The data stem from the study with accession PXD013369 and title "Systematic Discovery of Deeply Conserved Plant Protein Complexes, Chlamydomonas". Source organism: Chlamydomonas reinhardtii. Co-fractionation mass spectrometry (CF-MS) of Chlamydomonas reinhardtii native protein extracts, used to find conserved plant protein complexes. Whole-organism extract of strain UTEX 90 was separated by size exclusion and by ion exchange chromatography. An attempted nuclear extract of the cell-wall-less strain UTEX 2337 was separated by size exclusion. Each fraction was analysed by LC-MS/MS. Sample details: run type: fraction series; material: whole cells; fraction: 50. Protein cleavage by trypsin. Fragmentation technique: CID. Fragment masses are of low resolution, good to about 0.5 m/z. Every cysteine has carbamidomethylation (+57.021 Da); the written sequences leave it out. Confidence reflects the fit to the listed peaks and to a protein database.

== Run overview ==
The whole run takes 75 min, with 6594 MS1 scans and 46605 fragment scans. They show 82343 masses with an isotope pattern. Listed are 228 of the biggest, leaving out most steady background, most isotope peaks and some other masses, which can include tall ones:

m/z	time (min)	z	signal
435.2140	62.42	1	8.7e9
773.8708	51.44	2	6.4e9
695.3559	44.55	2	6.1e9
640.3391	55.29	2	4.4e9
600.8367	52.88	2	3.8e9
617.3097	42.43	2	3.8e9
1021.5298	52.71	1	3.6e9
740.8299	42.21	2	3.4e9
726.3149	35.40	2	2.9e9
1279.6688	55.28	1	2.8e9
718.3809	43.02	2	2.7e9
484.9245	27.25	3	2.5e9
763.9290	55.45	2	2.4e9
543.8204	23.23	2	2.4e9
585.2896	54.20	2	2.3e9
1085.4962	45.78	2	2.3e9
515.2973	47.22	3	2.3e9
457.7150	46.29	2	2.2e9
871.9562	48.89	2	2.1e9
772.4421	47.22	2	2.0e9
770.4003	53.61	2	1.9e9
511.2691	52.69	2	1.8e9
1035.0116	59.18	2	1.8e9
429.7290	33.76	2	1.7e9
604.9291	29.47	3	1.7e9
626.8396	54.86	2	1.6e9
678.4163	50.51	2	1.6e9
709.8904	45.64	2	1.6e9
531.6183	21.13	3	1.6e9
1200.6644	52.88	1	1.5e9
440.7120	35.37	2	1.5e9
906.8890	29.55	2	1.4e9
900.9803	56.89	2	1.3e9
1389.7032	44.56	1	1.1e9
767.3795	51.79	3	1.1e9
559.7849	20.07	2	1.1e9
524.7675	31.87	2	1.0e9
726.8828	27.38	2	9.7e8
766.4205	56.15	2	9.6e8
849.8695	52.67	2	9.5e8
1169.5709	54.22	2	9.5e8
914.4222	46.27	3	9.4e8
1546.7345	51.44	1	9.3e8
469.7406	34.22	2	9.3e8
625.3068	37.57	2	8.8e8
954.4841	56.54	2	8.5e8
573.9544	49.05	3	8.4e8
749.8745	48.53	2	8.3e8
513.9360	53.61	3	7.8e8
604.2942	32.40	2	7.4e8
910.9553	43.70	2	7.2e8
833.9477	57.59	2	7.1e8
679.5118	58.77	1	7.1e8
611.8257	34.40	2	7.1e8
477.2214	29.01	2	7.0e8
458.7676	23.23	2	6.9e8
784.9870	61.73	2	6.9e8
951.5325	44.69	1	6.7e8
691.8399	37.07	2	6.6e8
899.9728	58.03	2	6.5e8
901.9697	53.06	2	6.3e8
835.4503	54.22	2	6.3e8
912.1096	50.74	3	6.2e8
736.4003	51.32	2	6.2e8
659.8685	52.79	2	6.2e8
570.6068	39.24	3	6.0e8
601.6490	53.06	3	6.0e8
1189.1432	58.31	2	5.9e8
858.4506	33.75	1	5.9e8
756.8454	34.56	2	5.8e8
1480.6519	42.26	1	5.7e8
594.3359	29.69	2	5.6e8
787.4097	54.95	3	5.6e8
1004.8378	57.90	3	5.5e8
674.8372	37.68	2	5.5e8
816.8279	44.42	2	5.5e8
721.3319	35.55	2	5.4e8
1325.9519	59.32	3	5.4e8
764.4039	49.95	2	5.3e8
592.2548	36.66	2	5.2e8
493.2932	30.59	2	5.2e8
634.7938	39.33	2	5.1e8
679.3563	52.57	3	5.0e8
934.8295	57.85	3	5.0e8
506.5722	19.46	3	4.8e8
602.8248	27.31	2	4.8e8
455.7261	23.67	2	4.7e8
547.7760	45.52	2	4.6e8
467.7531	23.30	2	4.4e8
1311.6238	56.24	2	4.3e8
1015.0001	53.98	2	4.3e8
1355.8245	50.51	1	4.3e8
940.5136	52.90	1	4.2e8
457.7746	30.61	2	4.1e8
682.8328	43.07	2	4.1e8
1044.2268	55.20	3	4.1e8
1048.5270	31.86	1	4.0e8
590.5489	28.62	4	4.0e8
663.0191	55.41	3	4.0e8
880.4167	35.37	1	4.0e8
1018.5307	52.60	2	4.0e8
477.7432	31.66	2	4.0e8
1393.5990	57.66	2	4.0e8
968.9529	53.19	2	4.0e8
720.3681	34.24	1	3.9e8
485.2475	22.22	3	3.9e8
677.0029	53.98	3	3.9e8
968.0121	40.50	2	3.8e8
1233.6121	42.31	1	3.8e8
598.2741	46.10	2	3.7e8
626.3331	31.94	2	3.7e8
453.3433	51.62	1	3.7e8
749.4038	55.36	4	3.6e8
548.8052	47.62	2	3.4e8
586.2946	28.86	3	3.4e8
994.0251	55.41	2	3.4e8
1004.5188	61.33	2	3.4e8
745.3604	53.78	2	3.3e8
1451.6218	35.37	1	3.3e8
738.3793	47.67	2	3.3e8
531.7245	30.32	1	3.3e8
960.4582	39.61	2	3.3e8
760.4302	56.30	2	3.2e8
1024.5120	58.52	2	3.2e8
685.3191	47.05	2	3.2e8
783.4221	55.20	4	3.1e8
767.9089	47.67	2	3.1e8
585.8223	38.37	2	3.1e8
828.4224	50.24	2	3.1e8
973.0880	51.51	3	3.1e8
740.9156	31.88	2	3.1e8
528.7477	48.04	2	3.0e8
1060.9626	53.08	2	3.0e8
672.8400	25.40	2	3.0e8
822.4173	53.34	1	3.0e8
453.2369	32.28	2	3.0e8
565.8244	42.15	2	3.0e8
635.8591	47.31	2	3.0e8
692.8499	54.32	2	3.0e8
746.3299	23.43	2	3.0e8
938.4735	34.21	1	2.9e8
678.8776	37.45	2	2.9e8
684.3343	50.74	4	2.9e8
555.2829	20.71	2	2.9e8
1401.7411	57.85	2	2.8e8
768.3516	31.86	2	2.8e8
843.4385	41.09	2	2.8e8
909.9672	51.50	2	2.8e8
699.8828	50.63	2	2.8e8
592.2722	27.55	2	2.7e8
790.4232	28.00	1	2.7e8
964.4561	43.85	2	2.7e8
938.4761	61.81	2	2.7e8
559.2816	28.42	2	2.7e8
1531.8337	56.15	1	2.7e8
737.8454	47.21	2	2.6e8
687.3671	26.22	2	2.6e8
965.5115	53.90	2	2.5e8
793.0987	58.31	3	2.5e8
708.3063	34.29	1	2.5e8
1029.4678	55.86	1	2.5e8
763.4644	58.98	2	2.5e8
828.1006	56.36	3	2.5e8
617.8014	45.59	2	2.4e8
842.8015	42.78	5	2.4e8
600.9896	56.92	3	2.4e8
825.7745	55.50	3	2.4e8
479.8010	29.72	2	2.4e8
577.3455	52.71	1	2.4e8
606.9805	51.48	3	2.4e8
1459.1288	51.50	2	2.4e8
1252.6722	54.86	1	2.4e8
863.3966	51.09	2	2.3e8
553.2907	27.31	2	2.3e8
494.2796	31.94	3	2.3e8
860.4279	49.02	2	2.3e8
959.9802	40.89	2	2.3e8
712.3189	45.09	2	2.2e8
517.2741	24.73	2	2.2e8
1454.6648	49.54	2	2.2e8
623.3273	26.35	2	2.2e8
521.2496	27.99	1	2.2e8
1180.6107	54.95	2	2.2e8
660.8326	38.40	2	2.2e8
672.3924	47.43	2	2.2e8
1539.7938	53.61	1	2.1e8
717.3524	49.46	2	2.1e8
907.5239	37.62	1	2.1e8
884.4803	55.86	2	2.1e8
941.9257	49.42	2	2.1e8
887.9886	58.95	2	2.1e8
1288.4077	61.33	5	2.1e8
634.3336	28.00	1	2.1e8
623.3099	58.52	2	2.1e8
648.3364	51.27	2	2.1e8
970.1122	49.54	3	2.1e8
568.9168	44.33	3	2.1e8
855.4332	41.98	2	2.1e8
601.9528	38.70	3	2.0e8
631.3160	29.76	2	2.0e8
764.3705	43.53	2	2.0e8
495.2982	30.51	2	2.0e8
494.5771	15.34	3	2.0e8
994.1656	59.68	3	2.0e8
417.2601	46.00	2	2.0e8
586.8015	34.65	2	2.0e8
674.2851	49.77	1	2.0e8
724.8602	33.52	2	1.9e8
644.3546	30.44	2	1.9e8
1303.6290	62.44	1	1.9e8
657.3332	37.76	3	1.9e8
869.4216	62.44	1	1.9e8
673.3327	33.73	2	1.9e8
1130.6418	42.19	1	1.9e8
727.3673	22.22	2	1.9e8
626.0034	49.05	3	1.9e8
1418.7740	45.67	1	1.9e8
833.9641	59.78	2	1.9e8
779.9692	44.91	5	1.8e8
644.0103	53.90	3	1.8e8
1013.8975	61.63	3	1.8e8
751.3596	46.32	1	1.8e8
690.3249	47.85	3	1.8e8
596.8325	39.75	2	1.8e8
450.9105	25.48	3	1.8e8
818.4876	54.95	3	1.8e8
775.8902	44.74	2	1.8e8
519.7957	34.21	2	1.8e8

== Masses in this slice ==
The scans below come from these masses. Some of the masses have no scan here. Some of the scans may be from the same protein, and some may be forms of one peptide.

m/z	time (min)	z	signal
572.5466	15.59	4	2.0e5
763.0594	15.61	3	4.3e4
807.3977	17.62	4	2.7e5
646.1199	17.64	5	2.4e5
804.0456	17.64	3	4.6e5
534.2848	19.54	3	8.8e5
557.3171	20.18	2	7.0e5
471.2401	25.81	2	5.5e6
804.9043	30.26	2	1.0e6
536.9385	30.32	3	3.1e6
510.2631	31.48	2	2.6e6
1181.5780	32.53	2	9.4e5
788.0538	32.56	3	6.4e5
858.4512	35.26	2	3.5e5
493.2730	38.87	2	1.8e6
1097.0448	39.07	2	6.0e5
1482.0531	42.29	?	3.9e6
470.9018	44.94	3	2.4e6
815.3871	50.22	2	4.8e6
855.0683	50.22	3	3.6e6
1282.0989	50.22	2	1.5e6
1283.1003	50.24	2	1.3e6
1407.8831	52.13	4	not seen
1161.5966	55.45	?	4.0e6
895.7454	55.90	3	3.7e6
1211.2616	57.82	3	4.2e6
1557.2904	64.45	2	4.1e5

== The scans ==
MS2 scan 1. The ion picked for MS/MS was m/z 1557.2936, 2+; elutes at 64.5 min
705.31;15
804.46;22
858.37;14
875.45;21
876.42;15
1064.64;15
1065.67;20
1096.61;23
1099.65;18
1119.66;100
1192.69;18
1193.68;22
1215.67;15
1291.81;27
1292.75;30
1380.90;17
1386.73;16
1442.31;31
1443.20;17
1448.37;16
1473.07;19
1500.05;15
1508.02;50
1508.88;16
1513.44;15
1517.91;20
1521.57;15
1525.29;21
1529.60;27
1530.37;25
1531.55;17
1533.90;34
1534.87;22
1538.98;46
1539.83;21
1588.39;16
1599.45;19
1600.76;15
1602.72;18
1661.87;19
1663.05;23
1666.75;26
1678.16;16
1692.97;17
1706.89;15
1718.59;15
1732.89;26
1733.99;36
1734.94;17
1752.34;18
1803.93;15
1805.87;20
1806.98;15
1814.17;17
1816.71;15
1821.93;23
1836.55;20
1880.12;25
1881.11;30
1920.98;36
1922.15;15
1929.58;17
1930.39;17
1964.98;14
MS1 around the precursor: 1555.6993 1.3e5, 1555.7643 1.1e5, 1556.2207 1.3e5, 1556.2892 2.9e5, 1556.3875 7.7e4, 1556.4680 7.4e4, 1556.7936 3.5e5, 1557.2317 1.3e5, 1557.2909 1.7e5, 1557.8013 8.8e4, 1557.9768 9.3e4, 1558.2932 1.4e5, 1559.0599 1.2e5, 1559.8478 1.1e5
Matched peaks: y(7) at 705.31, y(8) at 804.46, y(10) at 1064.64, y(11) at 1192.69, y(12) at 1291.81, y(14) at 1533.90, y(15) at 1663.05, y(16) at 1733.99, y(20)(2+) at 1119.66, b(7) at 875.45, b(15) at 1821.93, b(16) at 1920.98, b(7)-NH3 at 858.37, b(10)-NH3 at 1215.67, b(15)-H2O at 1803.93, b(7) iso1 at 876.42, y(14) iso1 at 1534.87, y(16) iso1 at 1734.94, b(16) iso1 at 1922.15
Plausible peptides:
- FIEENELPPYFAEQ[+0.9840]IVQFIVQNTGGTK isolated at M+1 - 75%
- FIEEN[+0.9840]ELPPYFAEQIVQFIVQNTGGTK isolated at M+1 - 5%
From: Phospholipase A-2-activating protein (CHLRE_09g389912v5, A0A2K3DE20), if the peptide is right

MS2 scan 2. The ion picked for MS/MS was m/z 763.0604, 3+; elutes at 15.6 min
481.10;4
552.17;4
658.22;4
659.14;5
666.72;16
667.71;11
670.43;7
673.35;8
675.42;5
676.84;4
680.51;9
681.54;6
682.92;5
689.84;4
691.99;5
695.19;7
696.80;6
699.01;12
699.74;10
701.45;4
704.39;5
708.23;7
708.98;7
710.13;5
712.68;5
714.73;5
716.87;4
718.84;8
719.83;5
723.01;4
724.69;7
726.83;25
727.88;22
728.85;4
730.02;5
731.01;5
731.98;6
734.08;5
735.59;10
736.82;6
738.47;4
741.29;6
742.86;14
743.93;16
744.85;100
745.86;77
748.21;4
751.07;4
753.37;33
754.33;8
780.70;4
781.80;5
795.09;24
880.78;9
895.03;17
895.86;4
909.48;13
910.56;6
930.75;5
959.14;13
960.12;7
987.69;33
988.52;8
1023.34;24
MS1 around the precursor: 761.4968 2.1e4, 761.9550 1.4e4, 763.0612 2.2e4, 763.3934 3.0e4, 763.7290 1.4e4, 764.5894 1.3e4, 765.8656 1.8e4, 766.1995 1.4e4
Matched peaks: y(8) at 670.43, y(11) at 909.48, y(18)(2+) at 795.09, y(20)(2+) at 895.03, y(22)(2+) at 959.14, y(23)(2+) at 987.69, y(24)(2+) at 1023.34, b(22)(2+) at 880.78, y(11) iso1 at 910.56
Plausible peptides:
- GGGAAGGAAEPRPSGGKPAAAAGGAAPR - 90%
From: Translation initiation factor eIF2B subunit delta (CHLRE_12g558650v5, A0A2K3D5N4)

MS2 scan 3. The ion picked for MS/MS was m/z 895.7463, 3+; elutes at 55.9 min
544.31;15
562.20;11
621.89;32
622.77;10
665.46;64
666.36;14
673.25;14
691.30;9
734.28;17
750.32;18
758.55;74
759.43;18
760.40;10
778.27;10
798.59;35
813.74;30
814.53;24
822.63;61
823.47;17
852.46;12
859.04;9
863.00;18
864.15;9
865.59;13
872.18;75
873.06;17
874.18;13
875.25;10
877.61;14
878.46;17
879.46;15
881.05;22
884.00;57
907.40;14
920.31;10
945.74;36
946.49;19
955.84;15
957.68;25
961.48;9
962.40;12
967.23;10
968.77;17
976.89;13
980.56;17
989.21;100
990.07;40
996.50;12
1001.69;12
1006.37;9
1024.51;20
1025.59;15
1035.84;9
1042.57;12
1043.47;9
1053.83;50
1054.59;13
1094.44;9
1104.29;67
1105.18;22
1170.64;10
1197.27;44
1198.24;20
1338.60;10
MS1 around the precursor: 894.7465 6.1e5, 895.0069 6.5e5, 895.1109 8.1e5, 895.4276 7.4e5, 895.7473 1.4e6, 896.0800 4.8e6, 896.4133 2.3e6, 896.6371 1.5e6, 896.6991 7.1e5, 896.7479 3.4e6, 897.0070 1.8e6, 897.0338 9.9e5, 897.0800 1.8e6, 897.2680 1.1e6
Matched peaks: y(4) at 544.31, y(11)(2+) at 621.89, y(12)(2+) at 665.46, y(13)(2+) at 758.55, y(14)(2+) at 822.63, y(15)(2+) at 872.18, y(16)(2+) at 945.74, y(17)(2+) at 989.21, y(18)(2+) at 1053.83, y(19)(2+) at 1104.29, y(20)(2+) at 1197.27, y(20)(3+) at 798.59, b(8) at 1042.57, b(9) at 1170.64, b(4)-H2O at 562.20, b(5)-H2O at 691.30, b(6)-H2O at 778.27, b(8)-H2O at 1024.51, b(10)-H2O at 1338.60, b(8)-H2O iso1 at 1025.59, b(8) iso1 at 1043.47
Plausible peptides:
- EYWTESFVQWSPQGTMLATMHR - 99%
From: Eukaryotic translation initiation factor 3 subunit B (CHLRE_03g190100v5, A8IRV6)

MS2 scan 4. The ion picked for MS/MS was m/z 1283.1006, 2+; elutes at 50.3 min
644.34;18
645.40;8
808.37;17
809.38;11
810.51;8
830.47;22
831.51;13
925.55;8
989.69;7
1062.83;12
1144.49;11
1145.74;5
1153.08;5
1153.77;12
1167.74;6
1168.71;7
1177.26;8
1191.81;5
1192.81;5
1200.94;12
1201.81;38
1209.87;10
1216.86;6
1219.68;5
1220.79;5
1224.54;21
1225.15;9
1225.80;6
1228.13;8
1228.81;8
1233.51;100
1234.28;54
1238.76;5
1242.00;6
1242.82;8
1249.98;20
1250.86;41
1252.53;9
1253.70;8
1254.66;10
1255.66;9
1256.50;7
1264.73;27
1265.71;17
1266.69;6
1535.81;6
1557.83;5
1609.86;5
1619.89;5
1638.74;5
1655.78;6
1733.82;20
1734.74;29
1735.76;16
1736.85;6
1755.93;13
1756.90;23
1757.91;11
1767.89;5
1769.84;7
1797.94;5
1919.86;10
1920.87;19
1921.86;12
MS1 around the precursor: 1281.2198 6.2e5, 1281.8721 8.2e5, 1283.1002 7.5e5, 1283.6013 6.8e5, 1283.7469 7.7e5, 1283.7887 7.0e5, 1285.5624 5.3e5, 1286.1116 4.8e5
Matched peaks: y(5) at 644.34, y(7) at 830.47, y(10) at 1144.49, y(15) at 1755.93, b(6) at 808.37, b(14) at 1733.82, b(16) at 1919.86, y(11)-H2O at 1254.66, y(14)-NH3 at 1609.86, y(5) iso1 at 645.40, b(6) iso1 at 809.38, y(7) iso1 at 831.51
Plausible peptides:
- RYDEEDEQLLQQADADVLQER isolated at M+2 - 80%
From: Eukaryotic translation initiation factor 3 subunit B (CHLRE_03g190100v5, A8IRV6), if the peptide is right

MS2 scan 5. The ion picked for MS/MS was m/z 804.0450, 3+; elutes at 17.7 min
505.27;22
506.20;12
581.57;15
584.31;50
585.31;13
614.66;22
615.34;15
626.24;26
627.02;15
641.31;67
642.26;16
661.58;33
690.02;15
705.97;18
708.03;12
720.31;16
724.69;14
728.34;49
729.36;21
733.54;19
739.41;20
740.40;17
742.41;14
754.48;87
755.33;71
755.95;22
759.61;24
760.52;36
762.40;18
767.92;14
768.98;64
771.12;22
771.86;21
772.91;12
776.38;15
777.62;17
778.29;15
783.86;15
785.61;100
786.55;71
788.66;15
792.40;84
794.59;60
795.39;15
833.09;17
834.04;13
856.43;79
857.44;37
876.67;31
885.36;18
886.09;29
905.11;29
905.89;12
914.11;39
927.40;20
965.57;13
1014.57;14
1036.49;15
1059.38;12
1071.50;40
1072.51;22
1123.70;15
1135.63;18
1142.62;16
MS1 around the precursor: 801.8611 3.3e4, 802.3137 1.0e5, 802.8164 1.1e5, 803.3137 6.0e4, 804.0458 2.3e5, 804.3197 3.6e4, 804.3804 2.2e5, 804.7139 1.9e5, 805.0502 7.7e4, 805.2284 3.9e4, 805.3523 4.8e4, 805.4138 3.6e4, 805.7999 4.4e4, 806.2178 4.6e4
Matched peaks: y(6) at 584.31, y(7) at 641.31, y(8) at 728.34, y(10) at 856.43, y(11) at 927.40, y(12) at 1014.57, y(13) at 1071.50, y(14) at 1142.62, b(18)(2+) at 742.41, b(22)(2+) at 885.36, b(23)(2+) at 914.11, b(12)-NH3 at 1036.49, b(19)-H2O(2+) at 768.98, y(6) iso1 at 585.31, y(7) iso1 at 642.26, y(8) iso1 at 729.36, y(10) iso1 at 857.44, y(13) iso1 at 1072.51
Plausible peptides:
- QPADGAADKGAASGAAGSAGASGPPDGAK - 90%
From: Translation initiation factor eIF2B subunit delta (CHLRE_12g558650v5, A0A2K3D5N4)

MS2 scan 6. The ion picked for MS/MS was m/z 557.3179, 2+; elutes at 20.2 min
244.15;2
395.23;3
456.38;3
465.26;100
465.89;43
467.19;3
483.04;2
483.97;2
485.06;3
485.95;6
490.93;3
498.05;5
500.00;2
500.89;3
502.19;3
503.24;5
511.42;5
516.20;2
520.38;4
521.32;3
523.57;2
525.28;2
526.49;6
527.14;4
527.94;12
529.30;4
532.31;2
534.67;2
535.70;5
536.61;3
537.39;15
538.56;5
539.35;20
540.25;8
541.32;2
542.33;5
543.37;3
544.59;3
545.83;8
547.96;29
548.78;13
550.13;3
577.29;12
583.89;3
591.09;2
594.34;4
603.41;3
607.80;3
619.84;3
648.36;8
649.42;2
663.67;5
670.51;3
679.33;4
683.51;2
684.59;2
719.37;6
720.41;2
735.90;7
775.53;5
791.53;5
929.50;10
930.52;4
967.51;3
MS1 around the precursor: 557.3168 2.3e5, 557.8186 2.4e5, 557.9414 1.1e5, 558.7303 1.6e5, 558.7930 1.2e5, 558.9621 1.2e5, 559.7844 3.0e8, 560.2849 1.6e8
Matched peaks: y(6) at 577.29, y(7) at 648.36, y(8) at 719.37, y(10) at 929.50, y(10)(2+) at 465.26, b(4) at 395.23, b(6) at 537.39, b(7) at 594.34, b(11) at 967.51, y(2)-NH3 at 244.15, y(5)-NH3 at 503.24, b(6) iso1 at 538.56, y(7) iso1 at 649.42, y(8) iso1 at 720.41, y(10) iso1 at 930.52
Plausible peptides:
- LAPLAAGSTANK - 99%
From: Phospholipase A-2-activating protein (CHLRE_09g389912v5, A0A2K3DE20)

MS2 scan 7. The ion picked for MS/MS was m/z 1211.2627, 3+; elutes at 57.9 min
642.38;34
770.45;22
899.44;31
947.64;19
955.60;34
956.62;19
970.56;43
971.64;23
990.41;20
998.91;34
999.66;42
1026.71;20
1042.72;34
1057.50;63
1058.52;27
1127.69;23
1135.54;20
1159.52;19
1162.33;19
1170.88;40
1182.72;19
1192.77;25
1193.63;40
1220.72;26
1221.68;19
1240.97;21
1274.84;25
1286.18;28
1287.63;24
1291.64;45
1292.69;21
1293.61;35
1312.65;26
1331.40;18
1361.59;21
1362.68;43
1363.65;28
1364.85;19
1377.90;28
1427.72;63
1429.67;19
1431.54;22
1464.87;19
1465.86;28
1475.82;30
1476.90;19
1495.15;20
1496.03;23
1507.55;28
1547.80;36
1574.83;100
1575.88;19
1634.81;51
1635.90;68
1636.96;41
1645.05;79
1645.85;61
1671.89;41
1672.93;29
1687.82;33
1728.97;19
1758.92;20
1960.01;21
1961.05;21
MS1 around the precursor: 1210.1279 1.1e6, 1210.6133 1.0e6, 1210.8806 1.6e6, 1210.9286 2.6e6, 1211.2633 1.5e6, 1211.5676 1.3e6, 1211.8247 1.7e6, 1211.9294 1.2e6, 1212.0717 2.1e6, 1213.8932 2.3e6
Matched peaks: y(6) at 642.38, y(7) at 770.45, y(8) at 899.44, y(10) at 1057.50, y(11) at 1220.72, y(12) at 1291.64, y(13) at 1362.68, y(14) at 1475.82, y(15) at 1574.83, y(16) at 1671.89, y(19)(2+) at 998.91, y(20)(2+) at 1042.72, b(12) at 1361.59, b(13) at 1547.80, b(14) at 1634.81, b(17) at 1960.01, b(21)(2+) at 1170.88, b(23)(2+) at 1287.63, b(26)(2+) at 1431.54, b(27)(2+) at 1495.15, b(30)(2+) at 1645.05, b(32)(2+) at 1728.97, b(30)-H2O(2+) at 1635.90, b(9) or y(9) at 970.56, y(21)(2+) or b(20)(2+) at 1135.54, y(24)(2+) or b(24)(2+) at 1331.40, y(10) iso1 at 1058.52, y(11) iso1 at 1221.68, y(12) iso1 at 1292.69, y(13) iso1 at 1363.65, y(14) iso1 at 1476.90, y(15) iso1 at 1575.88, y(16) iso1 at 1672.93, b(17) iso1 at 1961.05
Plausible peptides:
- ESLKLDGVQDFEWSPVEPVLAAYSAEQGNQPAR isolated at M+1 - 99%
From: Eukaryotic translation initiation factor 3 subunit B (CHLRE_03g190100v5, A8IRV6)

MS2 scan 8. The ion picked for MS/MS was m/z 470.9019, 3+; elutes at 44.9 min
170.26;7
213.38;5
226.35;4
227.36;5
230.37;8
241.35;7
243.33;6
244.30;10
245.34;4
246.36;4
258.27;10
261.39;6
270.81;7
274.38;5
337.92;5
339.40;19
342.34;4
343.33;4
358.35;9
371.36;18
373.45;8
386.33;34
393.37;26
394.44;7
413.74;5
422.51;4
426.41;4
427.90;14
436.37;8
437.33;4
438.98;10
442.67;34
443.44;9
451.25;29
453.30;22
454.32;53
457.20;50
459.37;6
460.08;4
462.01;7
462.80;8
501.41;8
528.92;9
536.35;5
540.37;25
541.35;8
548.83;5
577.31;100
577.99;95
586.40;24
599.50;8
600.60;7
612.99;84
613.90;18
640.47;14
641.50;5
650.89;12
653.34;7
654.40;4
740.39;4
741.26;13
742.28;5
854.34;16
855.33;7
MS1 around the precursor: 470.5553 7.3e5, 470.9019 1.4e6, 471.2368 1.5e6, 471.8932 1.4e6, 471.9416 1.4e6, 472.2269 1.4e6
Matched peaks: y(2) at 246.36, y(3) at 393.37, y(4) at 540.37, y(5) at 653.34, y(7)(2+) at 442.67, y(10)(2+) at 577.31, y(11)(2+) at 612.99, b(2) at 258.27, b(8)(2+) at 436.37, y(3) iso1 at 394.44, y(4) iso1 at 541.35, y(5) iso1 at 654.40
Plausible peptides:
- WAGGRDDLFFAR - 99%
From: Eukaryotic translation initiation factor 3 subunit B (CHLRE_03g190100v5, A8IRV6)

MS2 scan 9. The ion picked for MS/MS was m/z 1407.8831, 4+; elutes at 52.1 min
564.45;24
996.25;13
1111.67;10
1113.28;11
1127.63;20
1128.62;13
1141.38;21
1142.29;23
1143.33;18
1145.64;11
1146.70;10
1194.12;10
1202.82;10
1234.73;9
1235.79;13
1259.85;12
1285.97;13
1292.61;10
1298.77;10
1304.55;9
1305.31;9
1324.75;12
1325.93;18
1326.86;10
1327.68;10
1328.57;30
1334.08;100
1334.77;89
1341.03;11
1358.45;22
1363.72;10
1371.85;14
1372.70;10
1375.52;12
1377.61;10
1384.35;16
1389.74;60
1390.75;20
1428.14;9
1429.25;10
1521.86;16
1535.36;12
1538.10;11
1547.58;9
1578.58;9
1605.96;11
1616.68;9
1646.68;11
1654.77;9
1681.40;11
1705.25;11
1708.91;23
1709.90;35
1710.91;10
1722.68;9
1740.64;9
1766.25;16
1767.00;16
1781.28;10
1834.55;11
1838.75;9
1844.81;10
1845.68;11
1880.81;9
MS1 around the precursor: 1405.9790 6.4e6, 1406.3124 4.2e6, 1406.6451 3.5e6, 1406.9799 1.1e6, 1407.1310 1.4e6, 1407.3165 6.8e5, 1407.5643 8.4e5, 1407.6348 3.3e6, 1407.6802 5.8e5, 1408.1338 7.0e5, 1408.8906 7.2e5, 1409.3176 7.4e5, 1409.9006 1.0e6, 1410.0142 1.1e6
Matched peaks: no ion series assigned
Plausible peptides: none found

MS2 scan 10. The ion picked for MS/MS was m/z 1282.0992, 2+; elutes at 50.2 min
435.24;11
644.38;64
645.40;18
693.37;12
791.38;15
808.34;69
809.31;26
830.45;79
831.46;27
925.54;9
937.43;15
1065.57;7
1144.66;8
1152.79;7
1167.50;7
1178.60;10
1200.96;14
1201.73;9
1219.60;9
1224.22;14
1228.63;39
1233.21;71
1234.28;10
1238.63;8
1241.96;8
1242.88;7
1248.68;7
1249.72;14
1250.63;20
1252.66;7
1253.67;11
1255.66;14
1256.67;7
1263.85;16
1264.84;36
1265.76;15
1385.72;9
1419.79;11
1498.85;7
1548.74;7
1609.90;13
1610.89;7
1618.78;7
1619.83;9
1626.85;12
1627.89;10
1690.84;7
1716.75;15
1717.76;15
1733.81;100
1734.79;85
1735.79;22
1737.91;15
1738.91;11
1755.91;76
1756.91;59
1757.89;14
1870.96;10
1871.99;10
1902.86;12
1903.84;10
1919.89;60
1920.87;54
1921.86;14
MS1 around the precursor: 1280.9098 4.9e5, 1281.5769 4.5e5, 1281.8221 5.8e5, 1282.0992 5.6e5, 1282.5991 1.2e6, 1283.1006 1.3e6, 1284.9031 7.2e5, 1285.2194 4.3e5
Matched peaks: y(5) at 644.38, y(7) at 830.45, y(10) at 1144.66, y(12) at 1385.72, y(13) at 1498.85, y(14) at 1626.85, y(15) at 1755.91, y(16) at 1870.96, b(3) at 435.24, b(6) at 808.34, b(7) at 937.43, b(9) at 1178.60, b(11) at 1419.79, b(13) at 1618.78, b(14) at 1733.81, b(16) at 1919.89, y(11)-NH3 at 1255.66, y(14)-NH3 at 1609.90, y(15)-H2O at 1737.91, b(6)-NH3 at 791.38, b(14)-NH3 at 1716.75, b(16)-NH3 at 1902.86, b(5) or y(12)(2+) at 693.37, y(5) iso1 at 645.40, b(6) iso1 at 809.31, y(7) iso1 at 831.46, y(11)-NH3 iso1 at 1256.67, y(14)-NH3 iso1 at 1610.89, y(14) iso1 at 1627.89, b(14)-NH3 iso1 at 1717.76, b(14) iso1 at 1734.79, y(15) iso1 at 1756.91, y(16) iso1 at 1871.99, b(16)-NH3 iso1 at 1903.84, b(16) iso1 at 1920.87
Plausible peptides:
- RYDEEDEQLLQQADADVLQER - 99%
From: Eukaryotic translation initiation factor 3 subunit B (CHLRE_03g190100v5, A8IRV6)

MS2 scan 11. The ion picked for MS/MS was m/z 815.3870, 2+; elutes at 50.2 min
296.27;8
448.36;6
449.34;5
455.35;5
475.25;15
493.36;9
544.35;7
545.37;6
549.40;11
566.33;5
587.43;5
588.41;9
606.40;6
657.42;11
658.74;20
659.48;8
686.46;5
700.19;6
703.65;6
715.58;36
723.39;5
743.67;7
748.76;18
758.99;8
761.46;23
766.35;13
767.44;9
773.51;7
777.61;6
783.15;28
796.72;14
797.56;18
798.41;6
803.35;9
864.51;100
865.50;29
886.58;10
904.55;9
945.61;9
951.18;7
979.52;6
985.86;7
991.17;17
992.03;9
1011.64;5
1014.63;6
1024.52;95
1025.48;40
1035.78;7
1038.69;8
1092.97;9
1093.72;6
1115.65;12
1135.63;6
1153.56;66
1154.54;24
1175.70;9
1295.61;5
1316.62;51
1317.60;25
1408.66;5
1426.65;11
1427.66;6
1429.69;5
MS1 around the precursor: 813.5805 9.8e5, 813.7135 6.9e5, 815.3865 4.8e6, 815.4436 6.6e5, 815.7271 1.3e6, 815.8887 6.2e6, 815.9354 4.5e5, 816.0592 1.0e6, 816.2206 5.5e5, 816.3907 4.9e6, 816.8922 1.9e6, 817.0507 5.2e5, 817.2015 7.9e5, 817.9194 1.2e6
Matched peaks: y(4) at 448.36, y(5) at 549.40, y(7) at 767.44, y(8) at 864.51, y(9) at 1024.52, y(10) at 1153.56, y(11) at 1316.62, y(11)(2+) at 658.74, y(12) at 1429.69, y(12)(2+) at 715.58, y(13)(2+) at 758.99, b(5) at 606.40, b(6) at 766.35, b(12) at 1426.65, y(10)-H2O at 1135.63, b(3)-H2O at 296.27, b(5)-H2O at 588.41, b(11)-H2O at 1295.61, b(12)-H2O at 1408.66, y(8) iso1 at 865.50, y(9) iso1 at 1025.48, y(10) iso1 at 1154.54, y(11) iso1 at 1317.60, b(12) iso1 at 1427.66
Plausible peptides:
- ISIYECPSMTMLGK - 99%
From: Eukaryotic translation initiation factor 3 subunit B (CHLRE_03g190100v5, A8IRV6)

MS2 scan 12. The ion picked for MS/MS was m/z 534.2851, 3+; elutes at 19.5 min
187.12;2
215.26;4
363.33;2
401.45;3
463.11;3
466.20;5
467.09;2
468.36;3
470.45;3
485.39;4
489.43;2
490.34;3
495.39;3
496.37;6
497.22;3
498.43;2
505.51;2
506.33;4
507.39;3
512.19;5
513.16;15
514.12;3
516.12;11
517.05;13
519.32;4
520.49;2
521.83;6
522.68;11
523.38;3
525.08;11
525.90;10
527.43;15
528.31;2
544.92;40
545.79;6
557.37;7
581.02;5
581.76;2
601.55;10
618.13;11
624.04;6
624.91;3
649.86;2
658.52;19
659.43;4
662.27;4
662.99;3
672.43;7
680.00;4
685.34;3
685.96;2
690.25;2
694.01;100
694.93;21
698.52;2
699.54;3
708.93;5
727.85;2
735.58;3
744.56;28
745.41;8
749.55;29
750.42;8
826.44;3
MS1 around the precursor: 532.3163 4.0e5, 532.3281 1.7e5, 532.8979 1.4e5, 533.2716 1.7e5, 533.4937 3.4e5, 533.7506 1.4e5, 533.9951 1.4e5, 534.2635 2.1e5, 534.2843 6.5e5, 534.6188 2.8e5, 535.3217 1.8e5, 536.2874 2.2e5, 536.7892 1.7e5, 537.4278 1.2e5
Matched peaks: y(9)(2+) at 516.12, y(10)(2+) at 544.92, y(11)(2+) at 601.55, y(12)(2+) at 658.52, y(13)(2+) at 694.01, y(14)(2+) at 744.56, b(5) at 513.16, a(2) at 187.12, b(5) iso1 at 514.12
Plausible peptides:
- LTANLGTETSGQRPR - 99%
From: Uncharacterized protein (CHLRE_10g454600v5, A0A2K3DBE6)

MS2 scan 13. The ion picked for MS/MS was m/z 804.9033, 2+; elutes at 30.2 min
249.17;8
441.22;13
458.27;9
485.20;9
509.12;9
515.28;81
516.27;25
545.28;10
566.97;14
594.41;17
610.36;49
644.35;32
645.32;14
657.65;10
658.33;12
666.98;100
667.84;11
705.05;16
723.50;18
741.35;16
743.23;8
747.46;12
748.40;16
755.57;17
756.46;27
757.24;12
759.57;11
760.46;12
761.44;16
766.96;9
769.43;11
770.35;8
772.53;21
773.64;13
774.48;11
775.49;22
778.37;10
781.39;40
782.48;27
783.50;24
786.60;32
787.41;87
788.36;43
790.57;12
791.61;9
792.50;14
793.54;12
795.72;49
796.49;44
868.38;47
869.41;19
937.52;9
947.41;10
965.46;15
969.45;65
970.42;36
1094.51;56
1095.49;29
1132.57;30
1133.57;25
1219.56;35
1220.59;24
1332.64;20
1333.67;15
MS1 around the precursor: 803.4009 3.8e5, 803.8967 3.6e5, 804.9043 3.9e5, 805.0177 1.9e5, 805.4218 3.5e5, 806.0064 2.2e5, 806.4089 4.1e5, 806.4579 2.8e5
Matched peaks: y(5) at 515.28, y(6) at 644.35, y(7) at 781.39, y(8) at 868.38, y(9) at 969.45, y(9)(2+) at 485.20, y(10) at 1132.57, y(10)(2+) at 566.97, y(11) at 1219.56, y(11)(2+) at 610.36, y(12) at 1332.64, y(12)(2+) at 666.98, b(6) at 741.35, b(8) at 965.46, b(9) at 1094.51, b(8)-H2O at 947.41, a(2) at 249.17, a(8) at 937.52, y(13)(2+) or b(6)-H2O at 723.50, prec-H2O(2+) at 795.72, y(5) iso1 at 516.27, y(6) iso1 at 645.32, y(8) iso1 at 869.41, y(9) iso1 at 970.42, b(9) iso1 at 1095.49, y(10) iso1 at 1133.57, y(11) iso1 at 1220.59, y(12) iso1 at 1333.67
Plausible peptides:
- YILSYTSHEPATAR - 99%
From: Eukaryotic translation initiation factor 3 subunit B (CHLRE_03g190100v5, A8IRV6)

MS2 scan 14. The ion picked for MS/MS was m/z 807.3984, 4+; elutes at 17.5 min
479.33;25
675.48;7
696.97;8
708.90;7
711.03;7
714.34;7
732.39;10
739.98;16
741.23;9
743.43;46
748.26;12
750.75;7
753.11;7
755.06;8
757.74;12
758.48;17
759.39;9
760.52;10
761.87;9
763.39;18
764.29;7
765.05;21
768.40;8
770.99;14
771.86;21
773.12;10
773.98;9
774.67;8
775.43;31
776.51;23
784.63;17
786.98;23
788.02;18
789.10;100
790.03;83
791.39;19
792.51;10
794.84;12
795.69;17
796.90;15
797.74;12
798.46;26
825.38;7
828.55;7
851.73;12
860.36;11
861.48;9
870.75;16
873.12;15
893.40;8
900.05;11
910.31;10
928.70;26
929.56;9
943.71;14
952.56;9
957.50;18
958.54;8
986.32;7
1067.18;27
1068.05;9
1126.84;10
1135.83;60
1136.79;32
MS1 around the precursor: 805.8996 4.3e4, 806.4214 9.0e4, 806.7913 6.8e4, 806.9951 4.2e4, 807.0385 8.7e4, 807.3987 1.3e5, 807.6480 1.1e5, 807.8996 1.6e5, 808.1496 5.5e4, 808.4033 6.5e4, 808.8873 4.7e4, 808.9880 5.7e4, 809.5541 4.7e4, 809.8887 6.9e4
Matched peaks: y(10) at 732.39, y(11) at 789.10, y(12) at 860.36, y(13) at 957.50, y(22)(2+) at 943.71, b(24)(2+) at 1067.18, b(25)(2+) at 1135.83, y(10)-H2O at 714.34, y(28)(3+) or y(19)-H2O(2+) at 786.98, y(30)(3+) or b(29)(3+) at 851.73, y(31)(3+) or b(30)(3+) at 870.75, y(13) iso1 at 958.54
Plausible peptides:
- GLTTASSGHGSSAAGVTPPRPATAHPAGGGGGGGGSAR - 90%
From: Uncharacterized protein (CHLRE_10g454600v5, A0A2K3DBE6)

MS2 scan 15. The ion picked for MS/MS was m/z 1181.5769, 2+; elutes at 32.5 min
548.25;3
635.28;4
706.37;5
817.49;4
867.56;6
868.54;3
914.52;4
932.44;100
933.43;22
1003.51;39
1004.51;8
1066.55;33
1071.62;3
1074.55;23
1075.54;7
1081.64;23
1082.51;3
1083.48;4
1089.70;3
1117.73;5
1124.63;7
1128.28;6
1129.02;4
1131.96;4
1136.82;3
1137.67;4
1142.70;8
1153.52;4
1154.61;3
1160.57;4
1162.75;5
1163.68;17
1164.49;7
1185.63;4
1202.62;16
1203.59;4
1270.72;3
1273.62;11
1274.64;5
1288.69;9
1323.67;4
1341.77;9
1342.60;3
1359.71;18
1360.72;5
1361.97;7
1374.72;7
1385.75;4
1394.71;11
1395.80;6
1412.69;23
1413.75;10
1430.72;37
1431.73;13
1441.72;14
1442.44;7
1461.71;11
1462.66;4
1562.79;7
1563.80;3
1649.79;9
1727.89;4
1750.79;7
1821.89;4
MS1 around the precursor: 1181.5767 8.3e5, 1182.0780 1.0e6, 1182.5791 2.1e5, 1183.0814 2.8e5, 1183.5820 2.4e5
Matched peaks: y(6) at 548.25, y(7) at 635.28, y(8) at 706.37, y(10) at 932.44, y(11) at 1003.51, y(12) at 1074.55, y(13) at 1202.62, y(14) at 1273.62, y(15) at 1374.72, y(16) at 1461.71, y(17) at 1562.79, y(18) at 1649.79, y(19) at 1750.79, y(20) at 1821.89, b(13) at 1160.57, b(14) at 1288.69, b(15) at 1359.71, b(16) at 1430.72, b(19) at 1727.89, y(9)-H2O at 817.49, y(10)-H2O at 914.52, y(13)-NH3 at 1185.63, b(12)-H2O at 1071.62, b(13)-H2O at 1142.70, b(14)-H2O at 1270.72, b(15)-H2O at 1341.77, b(16)-H2O at 1412.69, y(10) iso1 at 933.43, y(11) iso1 at 1004.51, y(12) iso1 at 1075.54, y(13) iso1 at 1203.59, y(14) iso1 at 1274.64, b(15) iso1 at 1360.72, b(16) iso1 at 1431.73, y(16) iso1 at 1462.66, y(17) iso1 at 1563.80
Plausible peptides:
- ALEVGAATSTSTAQAAPEASGATGSR - 99%
From: Translation initiation factor eIF2B subunit delta (CHLRE_12g558650v5, A0A2K3D5N4)

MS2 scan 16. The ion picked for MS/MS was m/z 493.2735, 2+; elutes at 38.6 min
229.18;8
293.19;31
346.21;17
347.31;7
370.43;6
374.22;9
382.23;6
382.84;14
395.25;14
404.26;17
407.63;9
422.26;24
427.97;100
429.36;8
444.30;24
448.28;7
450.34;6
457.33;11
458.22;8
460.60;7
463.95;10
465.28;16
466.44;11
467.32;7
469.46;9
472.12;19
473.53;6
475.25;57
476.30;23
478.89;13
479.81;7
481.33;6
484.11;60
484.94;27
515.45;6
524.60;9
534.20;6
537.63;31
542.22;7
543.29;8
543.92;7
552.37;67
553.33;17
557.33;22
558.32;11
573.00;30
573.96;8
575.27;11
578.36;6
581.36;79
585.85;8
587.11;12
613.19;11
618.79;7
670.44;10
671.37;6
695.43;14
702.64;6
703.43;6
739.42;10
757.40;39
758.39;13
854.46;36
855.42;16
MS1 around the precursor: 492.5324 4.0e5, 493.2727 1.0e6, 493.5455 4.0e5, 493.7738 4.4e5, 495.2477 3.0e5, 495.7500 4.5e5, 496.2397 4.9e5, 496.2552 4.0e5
Matched peaks: y(4) at 444.30, y(5) at 557.33, y(6) at 670.44, y(7) at 757.40, y(8) at 854.46, y(8)(2+) at 427.97, b(2) at 229.18, b(4) at 429.36, b(5) at 542.22, y(7)-H2O at 739.42, prec-H2O(2+) at 484.11, y(5) iso1 at 558.32, y(7) iso1 at 758.39, y(8) iso1 at 855.42
Plausible peptides:
- MPSLLPAEK - 99%
From: Eukaryotic translation initiation factor 3 subunit B (CHLRE_03g190100v5, A8IRV6)

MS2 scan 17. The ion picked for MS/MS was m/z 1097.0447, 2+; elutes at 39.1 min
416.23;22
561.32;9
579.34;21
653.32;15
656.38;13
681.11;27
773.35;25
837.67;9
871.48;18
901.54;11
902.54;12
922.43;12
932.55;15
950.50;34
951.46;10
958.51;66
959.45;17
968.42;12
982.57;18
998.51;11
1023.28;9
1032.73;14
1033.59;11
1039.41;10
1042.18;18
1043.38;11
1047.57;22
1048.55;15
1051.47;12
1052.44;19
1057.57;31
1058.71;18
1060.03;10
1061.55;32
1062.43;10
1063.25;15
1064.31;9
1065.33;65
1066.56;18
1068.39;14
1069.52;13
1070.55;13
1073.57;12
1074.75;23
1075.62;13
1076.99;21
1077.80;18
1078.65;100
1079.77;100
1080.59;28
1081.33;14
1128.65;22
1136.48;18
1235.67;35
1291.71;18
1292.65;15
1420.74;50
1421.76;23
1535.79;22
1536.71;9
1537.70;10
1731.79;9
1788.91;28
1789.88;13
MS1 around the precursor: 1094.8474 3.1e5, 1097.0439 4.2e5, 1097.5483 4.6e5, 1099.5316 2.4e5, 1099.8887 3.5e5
Matched peaks: y(7) at 656.38, y(10) at 901.54, y(11) at 958.51, y(12) at 1057.57, y(13) at 1128.65, y(14) at 1291.71, y(15) at 1420.74, y(16) at 1535.79, y(18) at 1731.79, y(19) at 1788.91, b(7) at 773.35, b(8) at 902.54, b(9) at 1065.33, b(10) at 1136.48, b(11) at 1235.67, b(15) at 1537.70, y(20)-H2O(2+) at 950.50, b(9)-H2O at 1047.57, y(11) iso1 at 959.45, y(12) iso1 at 1058.71, y(15) iso1 at 1421.76, y(16) iso1 at 1536.71, y(19) iso1 at 1789.88
Plausible peptides:
- KFEGPVDEYAVGSSAGPNGALK - 99%
From: Eukaryotic translation initiation factor 3 subunit B (CHLRE_03g190100v5, A8IRV6)

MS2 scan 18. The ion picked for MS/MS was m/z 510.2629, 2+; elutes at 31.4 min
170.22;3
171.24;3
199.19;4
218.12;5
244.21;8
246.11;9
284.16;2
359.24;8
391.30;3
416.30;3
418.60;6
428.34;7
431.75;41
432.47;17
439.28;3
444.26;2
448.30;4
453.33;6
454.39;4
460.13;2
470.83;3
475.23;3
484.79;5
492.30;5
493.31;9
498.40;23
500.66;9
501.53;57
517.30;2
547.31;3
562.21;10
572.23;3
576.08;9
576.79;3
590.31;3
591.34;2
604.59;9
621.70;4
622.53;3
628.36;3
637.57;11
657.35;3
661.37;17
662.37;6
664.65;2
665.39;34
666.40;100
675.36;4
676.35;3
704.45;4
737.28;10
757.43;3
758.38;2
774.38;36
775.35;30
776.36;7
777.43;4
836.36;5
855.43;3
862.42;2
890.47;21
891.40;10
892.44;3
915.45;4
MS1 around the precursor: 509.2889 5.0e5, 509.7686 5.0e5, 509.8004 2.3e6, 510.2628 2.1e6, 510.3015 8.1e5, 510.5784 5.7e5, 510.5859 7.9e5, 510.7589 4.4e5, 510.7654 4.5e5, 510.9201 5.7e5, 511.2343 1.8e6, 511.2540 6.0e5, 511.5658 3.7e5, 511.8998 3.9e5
Matched peaks: y(4) at 448.30, y(5) at 547.31, y(6) at 661.37, b(3) at 359.24, b(5) at 572.23, b(8)-H2O at 855.43, a(2) at 218.12, b(2) or y(2) at 246.11, y(7) or b(7) at 774.38, prec-H2O(2+) at 501.53, y(6) iso1 at 662.37
Plausible peptides:
- NMLNVSDVK - 99%
From: Eukaryotic translation initiation factor 3 subunit B (CHLRE_03g190100v5, A8IRV6)

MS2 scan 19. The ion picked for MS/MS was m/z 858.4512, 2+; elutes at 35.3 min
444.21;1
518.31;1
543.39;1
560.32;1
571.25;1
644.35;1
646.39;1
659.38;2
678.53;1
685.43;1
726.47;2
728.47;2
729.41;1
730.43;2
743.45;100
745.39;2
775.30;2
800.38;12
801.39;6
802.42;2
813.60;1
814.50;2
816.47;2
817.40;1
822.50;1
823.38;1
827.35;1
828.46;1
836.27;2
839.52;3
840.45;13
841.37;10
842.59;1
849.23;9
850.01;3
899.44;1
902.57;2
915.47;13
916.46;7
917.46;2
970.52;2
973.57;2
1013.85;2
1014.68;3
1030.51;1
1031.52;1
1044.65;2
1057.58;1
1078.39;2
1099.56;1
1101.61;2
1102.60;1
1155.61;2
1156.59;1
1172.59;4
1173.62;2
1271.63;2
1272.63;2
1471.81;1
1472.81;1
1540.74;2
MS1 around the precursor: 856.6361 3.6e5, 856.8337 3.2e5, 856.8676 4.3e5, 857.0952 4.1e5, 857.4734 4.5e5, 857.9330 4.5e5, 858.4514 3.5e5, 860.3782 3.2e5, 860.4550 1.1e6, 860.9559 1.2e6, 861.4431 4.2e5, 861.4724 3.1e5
Matched peaks: y(8) at 730.43, y(10) at 902.57, y(11) at 973.57, y(12) at 1044.65, y(14) at 1172.59, b(8) at 743.45, b(9) at 814.50, b(10) at 915.47, y(14)-NH3 at 1155.61, prec-H2O(2+) at 849.23, b(10) iso1 at 916.46, y(14)-NH3 iso1 at 1156.59, y(14) iso1 at 1173.62
Plausible peptides:
- QLQSSGAAATAAGAATLAR - 90%
- RLRSASMGGGVTPPSSR - 5%
From: Signal recognition particle subunit SRP72 (CHLRE_03g182500v5, A8JH66)

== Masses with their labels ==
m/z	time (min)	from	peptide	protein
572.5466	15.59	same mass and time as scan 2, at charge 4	GGGAAGGAAEPRPSGGKPAAAAGGAAPR	Translation initiation factor eIF2B subunit delta (A0A2K3D5N4)
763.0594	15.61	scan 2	GGGAAGGAAEPRPSGGKPAAAAGGAAPR	Translation initiation factor eIF2B subunit delta (A0A2K3D5N4)
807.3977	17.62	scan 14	GLTTASSGHGSSAAGVTPPRPATAHPAGGGGGGGGSAR	Uncharacterized protein (A0A2K3DBE6)
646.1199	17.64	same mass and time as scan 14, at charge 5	GLTTASSGHGSSAAGVTPPRPATAHPAGGGGGGGGSAR	Uncharacterized protein (A0A2K3DBE6)
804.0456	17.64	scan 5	QPADGAADKGAASGAAGSAGASGPPDGAK	Translation initiation factor eIF2B subunit delta (A0A2K3D5N4)
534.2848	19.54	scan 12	LTANLGTETSGQRPR	Uncharacterized protein (A0A2K3DBE6)
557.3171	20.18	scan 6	LAPLAAGSTANK	Phospholipase A-2-activating protein (A0A2K3DE20)
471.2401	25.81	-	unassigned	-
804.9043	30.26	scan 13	YILSYTSHEPATAR	Eukaryotic translation initiation factor 3 subunit B (A8IRV6)
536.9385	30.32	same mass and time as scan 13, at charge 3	YILSYTSHEPATAR	Eukaryotic translation initiation factor 3 subunit B (A8IRV6)
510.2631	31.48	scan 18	NMLNVSDVK	Eukaryotic translation initiation factor 3 subunit B (A8IRV6)
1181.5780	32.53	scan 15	ALEVGAATSTSTAQAAPEASGATGSR	Translation initiation factor eIF2B subunit delta (A0A2K3D5N4)
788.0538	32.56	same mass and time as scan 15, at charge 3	ALEVGAATSTSTAQAAPEASGATGSR	Translation initiation factor eIF2B subunit delta (A0A2K3D5N4)
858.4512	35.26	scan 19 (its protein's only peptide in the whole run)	QLQSSGAAATAAGAATLAR	Signal recognition particle subunit SRP72 (A8JH66) (rests on one peptide)
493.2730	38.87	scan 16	MPSLLPAEK	Eukaryotic translation initiation factor 3 subunit B (A8IRV6)
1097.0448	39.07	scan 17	KFEGPVDEYAVGSSAGPNGALK	Eukaryotic translation initiation factor 3 subunit B (A8IRV6)
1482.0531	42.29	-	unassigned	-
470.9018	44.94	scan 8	WAGGRDDLFFAR	Eukaryotic translation initiation factor 3 subunit B (A8IRV6)
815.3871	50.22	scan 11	ISIYECPSMTMLGK	Eukaryotic translation initiation factor 3 subunit B (A8IRV6)
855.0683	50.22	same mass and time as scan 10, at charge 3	RYDEEDEQLLQQADADVLQER	Eukaryotic translation initiation factor 3 subunit B (A8IRV6)
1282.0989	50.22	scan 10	RYDEEDEQLLQQADADVLQER	Eukaryotic translation initiation factor 3 subunit B (A8IRV6)
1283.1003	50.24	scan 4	RYDEEDEQLLQQADADVLQER isolated at M+2 (uncertain)	Eukaryotic translation initiation factor 3 subunit B (A8IRV6), if the peptide is right
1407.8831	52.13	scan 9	unassigned	-
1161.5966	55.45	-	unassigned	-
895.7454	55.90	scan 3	EYWTESFVQWSPQGTMLATMHR	Eukaryotic translation initiation factor 3 subunit B (A8IRV6)
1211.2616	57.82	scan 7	ESLKLDGVQDFEWSPVEPVLAAYSAEQGNQPAR isolated at M+1	Eukaryotic translation initiation factor 3 subunit B (A8IRV6)
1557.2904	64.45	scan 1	FIEENELPPYFAEQ[+0.9840]IVQFIVQNTGGTK isolated at M+1 (uncertain)	Phospholipase A-2-activating protein (A0A2K3DE20), if the peptide is right

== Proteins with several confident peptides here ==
- Scans 2, 5 and 15: 3 peptides of Translation initiation factor eIF2B subunit delta (CHLRE_12g558650v5, A0A2K3D5N4). These scans cover residues 67-92, 166-194 and 248-275 of its 691 residues.
- Scans 3, 7, 8, 10, 11, 13, 16, 17 and 18: 9 peptides of Eukaryotic translation initiation factor 3 subunit B (CHLRE_03g190100v5, A8IRV6). These scans cover residues 219-240, 273-286, 306-327, 333-344, 350-396, 412-420, 617-625 and 639-659 of its 718 residues. Scan 4 may belong here too.
- Scans 12 and 14: 2 peptides of Uncharacterized protein (CHLRE_10g454600v5, A0A2K3DBE6). These scans cover residues 215-229 and 360-397 of its 514 residues.